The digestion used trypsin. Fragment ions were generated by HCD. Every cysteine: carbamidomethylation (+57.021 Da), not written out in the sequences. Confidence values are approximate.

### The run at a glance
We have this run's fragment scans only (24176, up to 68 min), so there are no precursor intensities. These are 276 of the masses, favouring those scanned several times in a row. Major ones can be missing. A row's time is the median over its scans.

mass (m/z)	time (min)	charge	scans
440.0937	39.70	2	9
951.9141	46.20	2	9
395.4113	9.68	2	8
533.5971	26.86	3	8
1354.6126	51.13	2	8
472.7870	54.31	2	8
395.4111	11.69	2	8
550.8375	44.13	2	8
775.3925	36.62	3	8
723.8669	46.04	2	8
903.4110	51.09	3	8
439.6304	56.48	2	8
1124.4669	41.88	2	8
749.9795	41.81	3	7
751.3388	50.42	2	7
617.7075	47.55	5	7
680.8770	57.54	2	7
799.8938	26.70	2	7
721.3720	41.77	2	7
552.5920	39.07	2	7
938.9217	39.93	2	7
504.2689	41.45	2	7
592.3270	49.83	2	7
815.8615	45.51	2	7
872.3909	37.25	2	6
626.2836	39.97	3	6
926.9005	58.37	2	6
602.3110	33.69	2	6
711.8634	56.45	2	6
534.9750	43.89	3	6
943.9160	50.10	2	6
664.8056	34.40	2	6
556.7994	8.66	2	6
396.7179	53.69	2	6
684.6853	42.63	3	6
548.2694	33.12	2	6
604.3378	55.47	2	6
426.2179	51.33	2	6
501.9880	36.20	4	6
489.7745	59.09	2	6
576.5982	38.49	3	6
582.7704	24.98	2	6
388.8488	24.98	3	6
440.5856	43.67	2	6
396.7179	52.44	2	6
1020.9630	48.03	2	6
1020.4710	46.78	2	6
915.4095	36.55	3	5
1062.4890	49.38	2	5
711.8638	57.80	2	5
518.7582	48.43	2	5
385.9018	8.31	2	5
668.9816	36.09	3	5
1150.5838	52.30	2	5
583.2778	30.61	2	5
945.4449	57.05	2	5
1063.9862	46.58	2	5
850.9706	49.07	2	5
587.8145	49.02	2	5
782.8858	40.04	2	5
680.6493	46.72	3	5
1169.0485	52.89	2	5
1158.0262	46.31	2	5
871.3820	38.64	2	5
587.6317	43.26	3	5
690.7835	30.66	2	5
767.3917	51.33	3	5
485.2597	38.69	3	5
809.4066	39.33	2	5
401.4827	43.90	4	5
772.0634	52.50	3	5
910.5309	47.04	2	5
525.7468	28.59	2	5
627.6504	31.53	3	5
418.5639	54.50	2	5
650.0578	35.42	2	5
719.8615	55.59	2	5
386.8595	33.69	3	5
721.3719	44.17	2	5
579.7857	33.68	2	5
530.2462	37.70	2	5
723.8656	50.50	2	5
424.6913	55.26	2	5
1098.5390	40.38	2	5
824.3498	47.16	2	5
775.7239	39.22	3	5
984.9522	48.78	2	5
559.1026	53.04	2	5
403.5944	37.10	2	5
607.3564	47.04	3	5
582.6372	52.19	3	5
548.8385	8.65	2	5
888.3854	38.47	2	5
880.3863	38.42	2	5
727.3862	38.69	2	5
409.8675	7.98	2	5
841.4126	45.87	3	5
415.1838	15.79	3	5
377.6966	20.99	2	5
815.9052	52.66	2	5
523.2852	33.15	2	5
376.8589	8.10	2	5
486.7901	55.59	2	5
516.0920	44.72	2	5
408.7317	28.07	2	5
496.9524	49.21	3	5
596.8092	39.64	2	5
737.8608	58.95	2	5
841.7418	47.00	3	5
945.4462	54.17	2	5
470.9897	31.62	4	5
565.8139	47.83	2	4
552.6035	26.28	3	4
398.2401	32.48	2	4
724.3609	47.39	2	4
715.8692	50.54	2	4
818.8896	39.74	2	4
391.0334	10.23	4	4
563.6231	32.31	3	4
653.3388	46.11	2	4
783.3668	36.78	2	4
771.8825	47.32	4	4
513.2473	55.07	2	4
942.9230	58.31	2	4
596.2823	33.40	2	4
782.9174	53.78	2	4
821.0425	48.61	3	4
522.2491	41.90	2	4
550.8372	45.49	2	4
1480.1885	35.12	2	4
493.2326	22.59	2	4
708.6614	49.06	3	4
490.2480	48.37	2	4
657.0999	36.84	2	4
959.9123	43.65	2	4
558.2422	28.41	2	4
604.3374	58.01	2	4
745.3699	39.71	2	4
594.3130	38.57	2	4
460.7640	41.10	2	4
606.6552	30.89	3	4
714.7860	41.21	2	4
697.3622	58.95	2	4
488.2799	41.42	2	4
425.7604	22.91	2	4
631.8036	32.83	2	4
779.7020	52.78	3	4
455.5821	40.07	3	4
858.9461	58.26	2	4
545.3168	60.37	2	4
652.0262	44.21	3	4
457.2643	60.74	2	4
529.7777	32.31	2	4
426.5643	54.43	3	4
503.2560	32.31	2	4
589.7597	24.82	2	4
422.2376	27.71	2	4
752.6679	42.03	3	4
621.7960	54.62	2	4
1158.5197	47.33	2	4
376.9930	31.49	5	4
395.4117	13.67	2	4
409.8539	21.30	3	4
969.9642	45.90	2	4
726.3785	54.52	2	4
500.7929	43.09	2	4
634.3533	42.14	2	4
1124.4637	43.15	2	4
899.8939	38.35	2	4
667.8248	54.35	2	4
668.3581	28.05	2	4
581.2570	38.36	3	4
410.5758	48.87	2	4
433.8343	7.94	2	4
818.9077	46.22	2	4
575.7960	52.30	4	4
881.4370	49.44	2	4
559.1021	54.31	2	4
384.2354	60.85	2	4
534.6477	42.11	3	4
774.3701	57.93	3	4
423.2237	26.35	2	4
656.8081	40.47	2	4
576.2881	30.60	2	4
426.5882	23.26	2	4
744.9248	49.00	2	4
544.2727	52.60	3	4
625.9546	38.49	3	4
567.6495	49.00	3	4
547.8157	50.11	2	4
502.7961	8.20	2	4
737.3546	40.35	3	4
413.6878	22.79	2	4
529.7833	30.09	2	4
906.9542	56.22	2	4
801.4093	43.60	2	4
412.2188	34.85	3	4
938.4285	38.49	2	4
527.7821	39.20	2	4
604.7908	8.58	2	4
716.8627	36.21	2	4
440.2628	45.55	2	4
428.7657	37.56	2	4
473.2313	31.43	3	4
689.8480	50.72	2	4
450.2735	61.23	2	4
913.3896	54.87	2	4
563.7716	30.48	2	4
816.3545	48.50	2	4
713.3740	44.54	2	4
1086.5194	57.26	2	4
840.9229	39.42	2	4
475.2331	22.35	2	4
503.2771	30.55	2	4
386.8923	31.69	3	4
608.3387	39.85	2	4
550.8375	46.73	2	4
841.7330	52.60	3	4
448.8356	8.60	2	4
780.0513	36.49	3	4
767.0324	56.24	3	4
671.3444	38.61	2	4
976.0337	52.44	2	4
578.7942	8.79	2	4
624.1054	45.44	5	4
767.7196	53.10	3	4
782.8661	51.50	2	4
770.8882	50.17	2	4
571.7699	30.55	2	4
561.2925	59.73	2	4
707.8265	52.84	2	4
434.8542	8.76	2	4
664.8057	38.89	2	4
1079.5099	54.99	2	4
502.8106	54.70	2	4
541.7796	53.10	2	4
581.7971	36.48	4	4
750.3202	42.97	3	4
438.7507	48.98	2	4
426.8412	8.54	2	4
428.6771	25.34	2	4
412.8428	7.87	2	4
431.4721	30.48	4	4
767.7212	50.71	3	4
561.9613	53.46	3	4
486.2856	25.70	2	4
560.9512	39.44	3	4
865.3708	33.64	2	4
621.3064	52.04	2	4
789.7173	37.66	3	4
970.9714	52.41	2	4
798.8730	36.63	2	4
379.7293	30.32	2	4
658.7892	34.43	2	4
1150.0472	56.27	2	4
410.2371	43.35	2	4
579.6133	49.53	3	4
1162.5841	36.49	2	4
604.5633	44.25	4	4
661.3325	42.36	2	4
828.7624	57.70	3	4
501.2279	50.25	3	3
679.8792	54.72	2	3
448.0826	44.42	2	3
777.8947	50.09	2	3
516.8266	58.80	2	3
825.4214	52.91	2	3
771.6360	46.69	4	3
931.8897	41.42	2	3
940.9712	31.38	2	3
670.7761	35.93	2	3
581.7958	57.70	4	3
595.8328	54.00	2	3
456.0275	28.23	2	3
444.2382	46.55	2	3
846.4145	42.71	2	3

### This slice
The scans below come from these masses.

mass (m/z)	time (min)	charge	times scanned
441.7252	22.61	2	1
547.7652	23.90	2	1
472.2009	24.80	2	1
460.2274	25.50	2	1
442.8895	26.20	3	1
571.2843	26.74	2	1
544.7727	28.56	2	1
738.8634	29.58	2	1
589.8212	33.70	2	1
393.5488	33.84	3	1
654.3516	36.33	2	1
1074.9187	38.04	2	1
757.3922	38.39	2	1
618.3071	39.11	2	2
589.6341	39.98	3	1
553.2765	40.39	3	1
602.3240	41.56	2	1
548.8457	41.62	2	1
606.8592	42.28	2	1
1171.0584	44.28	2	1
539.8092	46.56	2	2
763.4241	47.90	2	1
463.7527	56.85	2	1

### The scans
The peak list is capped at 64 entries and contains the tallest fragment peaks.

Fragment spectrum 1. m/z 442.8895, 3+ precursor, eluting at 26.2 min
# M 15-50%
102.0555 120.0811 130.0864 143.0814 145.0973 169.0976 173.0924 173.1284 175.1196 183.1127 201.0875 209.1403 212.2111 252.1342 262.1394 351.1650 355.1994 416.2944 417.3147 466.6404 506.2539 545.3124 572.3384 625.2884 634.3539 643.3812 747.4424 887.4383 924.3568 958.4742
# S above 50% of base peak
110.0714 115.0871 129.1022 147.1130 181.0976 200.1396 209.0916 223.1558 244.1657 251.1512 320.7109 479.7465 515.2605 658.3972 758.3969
Ions assigned: {"y1": 147.1130, "y2": 244.1657, "y4++": 251.1512, "y5": 572.3384, "y6": 643.3812, "y7": 758.3969, "y8": 887.4383, "y9": 958.4742, "y9++": 479.7465, "y10++": 515.2605, "y1-H2O": 129.1022, "y1-NH3": 130.0864, "y3-H2O": 355.1994, "y10-H2O++": 506.2539, "b2-H2O": 209.0916, "b4-H2O": 351.1650, "a1": 102.0555}
Suggested sequence: EPAAAEDAAKEPK [0.99]

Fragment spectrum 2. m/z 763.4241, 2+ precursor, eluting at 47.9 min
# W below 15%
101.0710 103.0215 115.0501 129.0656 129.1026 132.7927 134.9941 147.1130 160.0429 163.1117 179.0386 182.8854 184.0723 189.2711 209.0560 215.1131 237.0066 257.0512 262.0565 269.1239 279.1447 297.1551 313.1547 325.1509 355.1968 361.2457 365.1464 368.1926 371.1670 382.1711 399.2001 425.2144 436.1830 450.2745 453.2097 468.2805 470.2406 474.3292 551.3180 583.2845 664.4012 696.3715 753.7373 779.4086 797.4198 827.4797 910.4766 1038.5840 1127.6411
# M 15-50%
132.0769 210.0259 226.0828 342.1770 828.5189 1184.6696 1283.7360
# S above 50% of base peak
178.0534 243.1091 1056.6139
Ions assigned: {"y1": 147.1130, "y3": 361.2457, "y4": 474.3292, "y8": 828.5189, "y10": 1056.6139, "y11": 1127.6411, "y12": 1184.6696, "y13": 1283.7360, "b2": 243.1091, "b3": 342.1770, "b4": 399.2001, "b5": 470.2406, "y1-H2O": 129.1026, "b2-NH3": 226.0828, "b3-NH3": 325.1509, "b4-NH3": 382.1711, "b5-NH3": 453.2097, "a2": 215.1131, "int. GA": 129.0656, "int. PGTV": 355.1968, "int. PGTVL": 468.2805, "imm. Q": 101.0710}
Suggested sequence: NQVGAPMPGTVLTIK [0.99]

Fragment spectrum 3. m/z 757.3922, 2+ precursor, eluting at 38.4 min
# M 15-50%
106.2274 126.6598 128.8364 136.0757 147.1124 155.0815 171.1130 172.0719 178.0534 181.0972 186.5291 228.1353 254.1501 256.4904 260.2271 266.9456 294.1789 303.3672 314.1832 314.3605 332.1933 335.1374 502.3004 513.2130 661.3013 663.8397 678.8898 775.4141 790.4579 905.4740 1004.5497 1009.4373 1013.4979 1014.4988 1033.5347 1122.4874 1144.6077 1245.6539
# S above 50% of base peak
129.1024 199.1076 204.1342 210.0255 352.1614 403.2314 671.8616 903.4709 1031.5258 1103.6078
Ions assigned: {"y1": 147.1124, "y2": 204.1342, "y3": 332.1933, "y4": 403.2314, "y5": 502.3004, "y7": 775.4141, "y8": 903.4709, "y9": 1031.5258, "y10": 1144.6077, "y11": 1245.6539, "y12++": 671.8616, "b2": 172.0719, "y1-H2O": 129.1024, "y3-H2O": 314.1832, "y9-NH3": 1014.4988, "b4-H2O": 352.1614, "int. VA": 171.1130, "int. PT-H2O": 181.0972, "int. PT": 199.1076}
Suggested sequence: GNPTIQQCLVAQGK [0.99]

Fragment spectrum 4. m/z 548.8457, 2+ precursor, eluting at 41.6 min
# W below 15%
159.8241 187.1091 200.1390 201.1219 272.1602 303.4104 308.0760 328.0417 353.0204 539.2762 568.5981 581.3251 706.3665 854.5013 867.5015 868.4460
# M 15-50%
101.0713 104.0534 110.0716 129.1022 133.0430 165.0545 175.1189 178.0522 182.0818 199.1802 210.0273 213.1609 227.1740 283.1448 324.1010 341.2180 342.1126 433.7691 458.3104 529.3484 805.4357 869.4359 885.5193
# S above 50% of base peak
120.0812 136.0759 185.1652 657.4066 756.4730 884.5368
Ions assigned: {"y1": 175.1189, "y4": 458.3104, "y5": 529.3484, "y6": 657.4066, "y7": 756.4730, "y8": 884.5368, "b2": 213.1609, "b3": 341.2180, "y8-NH3": 867.5015, "a2": 185.1652, "imm. Q": 101.0713}
Suggested sequence: IVQVQAGIIR [0.99]

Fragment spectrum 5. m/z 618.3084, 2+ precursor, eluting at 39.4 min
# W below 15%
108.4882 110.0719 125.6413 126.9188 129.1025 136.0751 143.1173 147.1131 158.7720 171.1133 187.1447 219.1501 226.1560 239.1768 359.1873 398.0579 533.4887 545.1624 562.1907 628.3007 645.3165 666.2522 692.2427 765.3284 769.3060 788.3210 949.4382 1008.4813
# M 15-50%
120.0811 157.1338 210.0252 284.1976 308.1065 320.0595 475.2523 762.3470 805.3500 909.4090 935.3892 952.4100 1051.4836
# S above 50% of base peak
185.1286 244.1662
Ions assigned: {"y1": 147.1131, "y2": 244.1662, "y3": 359.1873, "y5": 645.3165, "y6": 805.3500, "y7": 952.4100, "y8": 1051.4836, "b2": 185.1286, "b3": 284.1976, "y1-H2O": 129.1025, "y2-H2O": 226.1560, "y5-NH3": 628.3007, "y6-NH3": 788.3210, "y7-NH3": 935.3892, "a2": 157.1338, "int. AV-CO": 143.1173, "int. AV": 171.1133, "int. FC": 308.1065, "int. CER(cit)D": 562.1907, "imm. F": 120.0811}
Suggested sequence: IAVFCER(cit)DPK [0.90]

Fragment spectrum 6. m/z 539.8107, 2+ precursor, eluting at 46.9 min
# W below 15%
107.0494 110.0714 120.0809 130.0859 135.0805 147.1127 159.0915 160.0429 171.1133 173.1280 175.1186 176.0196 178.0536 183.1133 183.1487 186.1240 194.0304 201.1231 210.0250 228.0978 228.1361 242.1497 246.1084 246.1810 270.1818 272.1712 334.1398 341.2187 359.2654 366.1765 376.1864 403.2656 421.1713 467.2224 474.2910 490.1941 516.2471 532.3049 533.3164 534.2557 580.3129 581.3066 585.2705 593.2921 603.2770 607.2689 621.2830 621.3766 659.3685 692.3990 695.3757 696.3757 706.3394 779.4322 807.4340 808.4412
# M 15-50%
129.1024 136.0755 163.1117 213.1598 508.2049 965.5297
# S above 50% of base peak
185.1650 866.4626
Ions assigned: {"y1": 147.1127, "y2": 246.1810, "y3": 359.2654, "y4": 474.2910, "y6": 692.3990, "y7": 779.4322, "y8": 866.4626, "y9": 965.5297, "b2": 213.1598, "y1-H2O": 129.1024, "y1-NH3": 130.0859, "a2": 185.1650, "int. SSA-H2O": 228.0978, "int. SSA": 246.1084, "int. AFD": 334.1398, "int. FDI": 376.1864, "int. SAFD": 421.1713, "imm. F": 120.0809}
Suggested sequence: IVSSAFDIVK [0.99]

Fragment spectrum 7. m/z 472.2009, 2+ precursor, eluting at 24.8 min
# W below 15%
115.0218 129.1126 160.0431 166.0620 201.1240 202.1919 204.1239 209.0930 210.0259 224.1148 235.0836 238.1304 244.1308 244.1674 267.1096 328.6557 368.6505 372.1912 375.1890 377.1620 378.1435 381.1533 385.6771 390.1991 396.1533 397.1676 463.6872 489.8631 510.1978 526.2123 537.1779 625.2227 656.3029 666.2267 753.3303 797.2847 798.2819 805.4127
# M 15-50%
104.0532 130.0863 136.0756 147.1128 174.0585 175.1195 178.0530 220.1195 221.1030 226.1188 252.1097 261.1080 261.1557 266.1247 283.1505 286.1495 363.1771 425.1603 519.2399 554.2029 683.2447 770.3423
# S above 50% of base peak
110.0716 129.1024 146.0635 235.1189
Ions assigned: {"y1": 147.1128, "y2": 261.1557, "y3": 390.1991, "y4": 519.2399, "y5": 656.3029, "y5++": 328.6557, "y6": 770.3423, "y6++": 385.6771, "b1": 174.0585, "b3": 425.1603, "b4": 554.2029, "b5": 683.2447, "b6": 797.2847, "y1-H2O": 129.1024, "y1-NH3": 130.0863, "y2-NH3": 244.1308, "y3-H2O": 372.1912, "y6-NH3++": 377.1620, "b4-NH3": 537.1779, "a1": 146.0635, "a3": 397.1676, "precursor-NH3++": 463.6872, "int. NH-CO": 224.1148, "int. NH": 252.1097, "int. HE": 267.1096, "int. HEE-H2O": 378.1435, "int. NHE": 381.1533, "int. HEE": 396.1533, "int. NHEE": 510.1978, "imm. M": 104.0532, "imm. H": 110.0716}
Suggested sequence: (ac)-MNHEENK [0.99]

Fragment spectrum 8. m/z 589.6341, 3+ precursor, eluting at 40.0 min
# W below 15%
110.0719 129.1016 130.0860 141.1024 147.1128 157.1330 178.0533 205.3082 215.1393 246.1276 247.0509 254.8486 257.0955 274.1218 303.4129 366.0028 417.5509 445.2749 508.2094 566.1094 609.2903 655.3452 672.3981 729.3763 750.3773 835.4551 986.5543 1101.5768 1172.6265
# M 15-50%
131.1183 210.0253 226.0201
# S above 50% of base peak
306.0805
Ions assigned: {"y1": 147.1128, "y4": 445.2749, "y6": 672.3981, "y9": 986.5543, "y10": 1101.5768, "y11": 1172.6265, "y12++": 655.3452, "b2": 274.1218, "y1-H2O": 129.1016, "y1-NH3": 130.0860, "a2": 246.1276, "imm. H": 110.0719}
Suggested sequence: LCPSHADSLNNLANIK [0.99]

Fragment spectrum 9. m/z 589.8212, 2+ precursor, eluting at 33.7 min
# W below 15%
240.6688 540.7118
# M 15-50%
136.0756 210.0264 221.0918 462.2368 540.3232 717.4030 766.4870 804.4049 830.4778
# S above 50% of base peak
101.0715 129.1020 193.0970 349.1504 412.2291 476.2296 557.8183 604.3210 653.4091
Ions assigned: {"y4": 476.2296, "y5": 604.3210, "y6": 717.4030, "y7": 830.4778, "b2": 221.0918, "b3": 349.1504, "b4": 462.2368, "y4-CH4SO": 412.2291, "y5-CH4SO": 540.3232, "y6-CH4SO": 653.4091, "y7-CH4SO": 766.4870, "a2": 193.0970, "precursor-CH4SO++": 557.8183, "imm. Q": 101.0715, "imm. Y": 136.0756}
Suggested sequence: GYQLLKPM(ox)GR [0.99]

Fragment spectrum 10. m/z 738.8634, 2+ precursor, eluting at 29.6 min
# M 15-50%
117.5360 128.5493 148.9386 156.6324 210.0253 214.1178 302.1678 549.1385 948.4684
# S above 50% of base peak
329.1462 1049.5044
Ions assigned: {"y8": 948.4684, "y9": 1049.5044, "b2": 214.1178, "b3": 329.1462}
Suggested sequence: VNDVTTTNQVEEK [0.90]

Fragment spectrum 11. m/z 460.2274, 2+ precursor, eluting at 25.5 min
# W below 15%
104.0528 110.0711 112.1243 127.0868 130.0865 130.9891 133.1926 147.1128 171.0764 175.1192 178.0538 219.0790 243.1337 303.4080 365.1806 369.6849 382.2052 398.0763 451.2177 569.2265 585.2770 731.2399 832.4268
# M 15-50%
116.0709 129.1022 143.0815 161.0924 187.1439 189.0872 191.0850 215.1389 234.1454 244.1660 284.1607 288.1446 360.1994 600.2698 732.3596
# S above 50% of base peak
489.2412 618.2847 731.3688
Ions assigned: {"y1": 175.1192, "y3": 360.1994, "y4": 489.2412, "y5": 618.2847, "y6": 731.3688, "b2": 189.0872, "y5-H2O": 600.2698, "b2-H2O": 171.0764, "b3-H2O": 284.1607, "a2": 161.0924, "int. TL-CO": 187.1439, "int. TL": 215.1389, "int. LE": 243.1337}
Suggested sequence: STLEEGQR [0.99]

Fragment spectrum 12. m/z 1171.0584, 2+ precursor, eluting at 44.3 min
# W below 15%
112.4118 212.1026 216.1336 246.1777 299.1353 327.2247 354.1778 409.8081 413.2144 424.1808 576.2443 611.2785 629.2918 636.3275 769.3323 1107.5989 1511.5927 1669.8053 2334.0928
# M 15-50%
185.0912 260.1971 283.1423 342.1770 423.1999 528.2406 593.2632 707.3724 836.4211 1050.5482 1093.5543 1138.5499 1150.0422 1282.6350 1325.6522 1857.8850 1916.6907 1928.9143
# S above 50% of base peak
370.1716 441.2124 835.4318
Ions assigned: {"y2": 260.1971, "y8": 836.4211, "y10": 1093.5543, "y12": 1325.6522, "b2": 185.0912, "b3": 299.1353, "b4": 370.1716, "b5": 441.2124, "b6": 528.2406, "b7": 629.2918, "b5-H2O": 423.1999, "b5-NH3": 424.1808, "b7-H2O": 611.2785, "a4": 342.1770, "a5": 413.2144, "int. PNA": 283.1423, "int. PNAA": 354.1778}
Suggested sequence: SPNAASTSSNVTMTRGAAN(deam)FDIK [0.75] or SPNAASTSSN(deam)VTMTRGAANFDIK [0.15]

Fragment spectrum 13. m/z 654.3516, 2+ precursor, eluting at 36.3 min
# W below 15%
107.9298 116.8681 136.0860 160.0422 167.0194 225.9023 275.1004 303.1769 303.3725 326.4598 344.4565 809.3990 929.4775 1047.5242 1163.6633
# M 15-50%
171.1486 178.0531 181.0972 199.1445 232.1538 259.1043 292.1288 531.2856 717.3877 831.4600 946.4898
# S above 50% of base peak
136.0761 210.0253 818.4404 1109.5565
Ions assigned: {"y3": 303.1769, "y5": 531.2856, "y7": 717.3877, "y8": 818.4404, "y9": 946.4898, "y10": 1109.5565, "b2": 199.1445, "y9-NH3": 929.4775, "a2": 171.1486, "int. YQ": 292.1288, "imm. Y": 136.0761}
Suggested sequence: VVYQTSVVEGAR [0.99]

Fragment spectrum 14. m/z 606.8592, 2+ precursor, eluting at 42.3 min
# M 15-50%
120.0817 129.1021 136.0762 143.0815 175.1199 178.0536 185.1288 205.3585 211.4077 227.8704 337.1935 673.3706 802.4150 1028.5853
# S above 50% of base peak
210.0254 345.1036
Ions assigned: {"y1": 175.1199, "y5": 673.3706, "y5++": 337.1935, "y6": 802.4150, "y8": 1028.5853, "b2": 185.1288, "imm. Y": 136.0762}
Suggested sequence: AILLEHVVYR [0.80]

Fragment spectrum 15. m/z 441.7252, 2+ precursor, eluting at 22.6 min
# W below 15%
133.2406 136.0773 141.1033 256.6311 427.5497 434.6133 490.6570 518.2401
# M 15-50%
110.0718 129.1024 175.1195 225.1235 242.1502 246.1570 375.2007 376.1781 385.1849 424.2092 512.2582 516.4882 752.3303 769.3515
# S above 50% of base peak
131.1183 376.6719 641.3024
Ions assigned: {"y1": 175.1195, "y2": 246.1570, "y3": 375.2007, "y4": 512.2582, "y4++": 256.6311, "y5": 641.3024, "y6": 769.3515, "y6++": 385.1849, "b2": 242.1502, "y6-NH3": 752.3303, "y6-H2O++": 376.1781, "y6-NH3++": 376.6719, "b2-NH3": 225.1235, "imm. H": 110.0718}
Suggested sequence: LQEHEAR [0.99]

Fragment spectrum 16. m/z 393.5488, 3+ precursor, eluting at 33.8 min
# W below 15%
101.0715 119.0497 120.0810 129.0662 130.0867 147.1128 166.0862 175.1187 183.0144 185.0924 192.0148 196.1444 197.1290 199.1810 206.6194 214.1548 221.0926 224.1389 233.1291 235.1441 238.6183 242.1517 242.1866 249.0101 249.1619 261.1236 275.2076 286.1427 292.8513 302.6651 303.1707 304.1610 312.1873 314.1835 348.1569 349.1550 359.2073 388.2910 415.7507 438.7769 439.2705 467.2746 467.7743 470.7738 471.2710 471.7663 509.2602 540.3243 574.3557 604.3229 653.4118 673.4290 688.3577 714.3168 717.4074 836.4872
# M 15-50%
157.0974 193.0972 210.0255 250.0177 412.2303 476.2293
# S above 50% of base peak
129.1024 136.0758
The same neutral mass as scan 9, in a different charge state and at about the same time. Shared peaks include scan 9's b2, b3, y4, y5 and y6.
Ions assigned: {"y1": 175.1187, "y4": 476.2293, "y4++": 238.6183, "y5": 604.3229, "y5++": 302.6651, "y6": 717.4074, "y6++": 359.2073, "y7++": 415.7507, "b2": 221.0926, "b3": 349.1550, "y4-CH4SO": 412.2303, "y4-CH4SO++": 206.6194, "y5-CH4SO": 540.3243, "y6-CH4SO": 653.4118, "y8-NH3++": 471.2710, "a2": 193.0972, "imm. Q": 101.0715, "imm. Y": 136.0758}
Suggested sequence: GYQLLKPM(ox)GR [0.99]

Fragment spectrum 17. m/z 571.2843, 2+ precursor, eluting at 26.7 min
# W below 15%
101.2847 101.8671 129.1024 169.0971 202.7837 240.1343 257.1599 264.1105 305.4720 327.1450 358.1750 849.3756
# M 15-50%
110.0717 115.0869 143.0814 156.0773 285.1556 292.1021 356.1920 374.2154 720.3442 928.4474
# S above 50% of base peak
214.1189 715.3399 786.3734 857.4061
Ions assigned: {"y4": 374.2154, "y7": 715.3399, "y7++": 358.1750, "y8": 786.3734, "y9": 857.4061, "y10": 928.4474, "b2": 143.0814, "b3": 214.1189, "b4": 285.1556, "b5": 356.1920, "a2": 115.0869, "a4": 257.1599, "int. AP": 169.0971, "int. AAP": 240.1343}
Suggested sequence: AAAAAAPEDAGAR [0.99]

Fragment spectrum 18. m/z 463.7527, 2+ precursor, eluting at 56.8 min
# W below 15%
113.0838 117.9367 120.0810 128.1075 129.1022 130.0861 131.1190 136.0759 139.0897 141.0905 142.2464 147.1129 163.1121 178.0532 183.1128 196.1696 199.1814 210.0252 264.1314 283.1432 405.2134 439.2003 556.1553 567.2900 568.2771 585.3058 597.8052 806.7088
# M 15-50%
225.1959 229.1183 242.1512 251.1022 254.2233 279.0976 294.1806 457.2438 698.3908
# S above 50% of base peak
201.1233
Ions assigned: {"y1": 147.1129, "y2": 294.1806, "y3": 457.2438, "y4": 585.3058, "y5": 698.3908, "b2": 229.1183, "y1-H2O": 129.1022, "y1-NH3": 130.0861, "y4-H2O": 567.2900, "y4-NH3": 568.2771, "a2": 201.1233, "int. LQ": 242.1512, "int. LQY": 405.2134, "int. QYF": 439.2003, "imm. F": 120.0810, "imm. Y": 136.0759}
Suggested sequence: DLLQYFK [0.98]

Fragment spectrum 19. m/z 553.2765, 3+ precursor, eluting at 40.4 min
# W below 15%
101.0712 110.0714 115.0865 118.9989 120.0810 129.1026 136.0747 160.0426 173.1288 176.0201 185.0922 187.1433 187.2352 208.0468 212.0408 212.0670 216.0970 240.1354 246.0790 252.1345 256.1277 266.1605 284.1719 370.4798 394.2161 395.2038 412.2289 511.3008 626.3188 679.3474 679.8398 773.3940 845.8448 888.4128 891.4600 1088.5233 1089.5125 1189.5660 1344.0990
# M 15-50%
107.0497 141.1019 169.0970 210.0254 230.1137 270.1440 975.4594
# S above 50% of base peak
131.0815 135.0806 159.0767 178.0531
Ions assigned: {"y2": 284.1719, "y3": 412.2289, "y4": 511.3008, "y5": 626.3188, "y6": 773.3940, "y7": 888.4128, "y8": 975.4594, "y9": 1088.5233, "y10": 1189.5660, "y12++": 679.3474, "b2": 159.0767, "b3": 230.1137, "y1-H2O": 129.1026, "y2-H2O": 266.1605, "y3-NH3": 395.2038, "a2": 131.0815, "int. AAP": 240.1354, "int. PAT-H2O": 252.1345, "int. PAT": 270.1440, "imm. Q": 101.0712, "imm. H": 110.0714, "imm. F": 120.0810}
Suggested sequence: SAAAPATLSDFDVQHK [0.99]

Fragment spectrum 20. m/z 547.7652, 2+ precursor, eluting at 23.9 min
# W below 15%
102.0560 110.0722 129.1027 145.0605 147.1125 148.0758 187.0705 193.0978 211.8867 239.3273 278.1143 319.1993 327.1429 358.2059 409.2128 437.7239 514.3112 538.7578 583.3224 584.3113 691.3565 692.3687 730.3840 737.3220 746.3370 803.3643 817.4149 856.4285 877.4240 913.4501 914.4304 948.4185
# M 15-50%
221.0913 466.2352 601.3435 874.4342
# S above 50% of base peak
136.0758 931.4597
Ions assigned: {"y1": 147.1125, "y3": 358.2059, "y4": 514.3112, "y5": 601.3435, "y6": 730.3840, "y7": 817.4149, "y7++": 409.2128, "y8": 874.4342, "y8++": 437.7239, "y9": 931.4597, "y9++": 466.2352, "b2": 221.0913, "b3": 278.1143, "b7": 737.3220, "b9": 948.4185, "y1-H2O": 129.1027, "y5-NH3": 584.3113, "y8-H2O": 856.4285, "y9-H2O": 913.4501, "y9-NH3": 914.4304, "a2": 193.0978, "precursor-H2O++": 538.7578, "int. GS": 145.0605, "imm. E": 102.0560, "imm. Y": 136.0758}
Suggested sequence: YGGSESRPNK [0.99]

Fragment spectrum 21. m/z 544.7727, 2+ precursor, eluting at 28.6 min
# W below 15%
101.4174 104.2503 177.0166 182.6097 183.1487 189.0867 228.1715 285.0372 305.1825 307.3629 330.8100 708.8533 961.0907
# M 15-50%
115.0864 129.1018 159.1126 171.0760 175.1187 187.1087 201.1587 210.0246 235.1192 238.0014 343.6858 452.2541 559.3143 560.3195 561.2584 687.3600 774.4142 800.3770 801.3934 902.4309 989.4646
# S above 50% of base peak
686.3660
Ions assigned: {"y3": 305.1825, "y4": 452.2541, "y6": 686.3660, "y6++": 343.6858, "y7": 801.3934, "y8": 902.4309, "y9": 989.4646, "b2": 187.1087, "y1-H2O": 129.1018, "a2": 159.1126}
Suggested sequence: VSTDPHFTGK [0.99]

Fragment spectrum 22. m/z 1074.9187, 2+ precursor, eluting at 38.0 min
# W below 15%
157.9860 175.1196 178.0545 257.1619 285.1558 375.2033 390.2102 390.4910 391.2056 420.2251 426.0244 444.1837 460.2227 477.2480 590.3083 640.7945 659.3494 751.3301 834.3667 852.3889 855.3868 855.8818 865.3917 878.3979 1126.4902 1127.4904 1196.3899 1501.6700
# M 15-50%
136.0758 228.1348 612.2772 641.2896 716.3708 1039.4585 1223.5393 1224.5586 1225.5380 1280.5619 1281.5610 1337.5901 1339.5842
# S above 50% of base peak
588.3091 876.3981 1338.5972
Ions assigned: no assignments
Suggested sequence: unidentified

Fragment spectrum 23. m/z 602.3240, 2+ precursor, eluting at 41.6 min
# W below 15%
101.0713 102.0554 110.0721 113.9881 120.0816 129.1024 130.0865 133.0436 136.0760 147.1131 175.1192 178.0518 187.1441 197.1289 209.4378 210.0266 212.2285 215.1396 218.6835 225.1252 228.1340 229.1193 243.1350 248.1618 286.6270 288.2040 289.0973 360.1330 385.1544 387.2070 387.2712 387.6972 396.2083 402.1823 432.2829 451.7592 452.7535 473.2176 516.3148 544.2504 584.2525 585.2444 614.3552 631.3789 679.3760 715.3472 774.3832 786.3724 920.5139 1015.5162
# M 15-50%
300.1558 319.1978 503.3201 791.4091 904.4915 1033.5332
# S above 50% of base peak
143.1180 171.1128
Ions assigned: {"y1": 147.1131, "y2": 248.1618, "y3": 319.1978, "y4": 432.2829, "y5": 503.3201, "y6": 631.3789, "y7": 791.4091, "y7++": 396.2083, "y8": 904.4915, "y8++": 452.7535, "y9": 1033.5332, "b2": 171.1128, "b3": 300.1558, "y1-H2O": 129.1024, "y1-NH3": 130.0865, "y6-NH3": 614.3552, "y7-NH3": 774.3832, "y7-H2O++": 387.2070, "y7-NH3++": 387.6972, "y9-H2O": 1015.5162, "a2": 143.1180, "int. EL-CO": 215.1396, "int. EL-H2O": 225.1252, "int. VE": 229.1193, "int. EL": 243.1350, "int. CQ": 289.0973, "int. CQA": 360.1330, "int. LCQ": 402.1823, "int. LCQA": 473.2176, "imm. Q": 101.0713, "imm. E": 102.0554, "imm. C(cam)": 133.0436}
Suggested sequence: AVELCQALATK [0.99]

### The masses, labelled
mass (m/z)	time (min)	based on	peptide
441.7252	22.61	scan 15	LQEHEAR
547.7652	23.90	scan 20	YGGSESRPNK
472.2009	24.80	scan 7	(ac)-MNHEENK
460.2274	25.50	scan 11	STLEEGQR
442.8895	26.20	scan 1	EPAAAEDAAKEPK
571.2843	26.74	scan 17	AAAAAAPEDAGAR
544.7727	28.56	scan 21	VSTDPHFTGK
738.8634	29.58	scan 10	VNDVTTTNQVEEK
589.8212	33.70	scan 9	GYQLLKPM(ox)GR
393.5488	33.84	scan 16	GYQLLKPM(ox)GR
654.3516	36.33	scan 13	VVYQTSVVEGAR
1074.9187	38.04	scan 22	no label
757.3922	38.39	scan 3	GNPTIQQCLVAQGK
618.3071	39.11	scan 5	IAVFCER(cit)DPK
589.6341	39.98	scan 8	LCPSHADSLNNLANIK
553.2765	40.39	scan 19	SAAAPATLSDFDVQHK
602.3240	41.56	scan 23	AVELCQALATK
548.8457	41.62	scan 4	IVQVQAGIIR
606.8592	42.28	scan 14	AILLEHVVYR (uncertain)
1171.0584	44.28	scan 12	SPNAASTSSNVTMTRGAAN(deam)FDIK (uncertain)
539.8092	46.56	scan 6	IVSSAFDIVK
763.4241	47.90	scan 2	NQVGAPMPGTVLTIK
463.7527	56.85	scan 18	DLLQYFK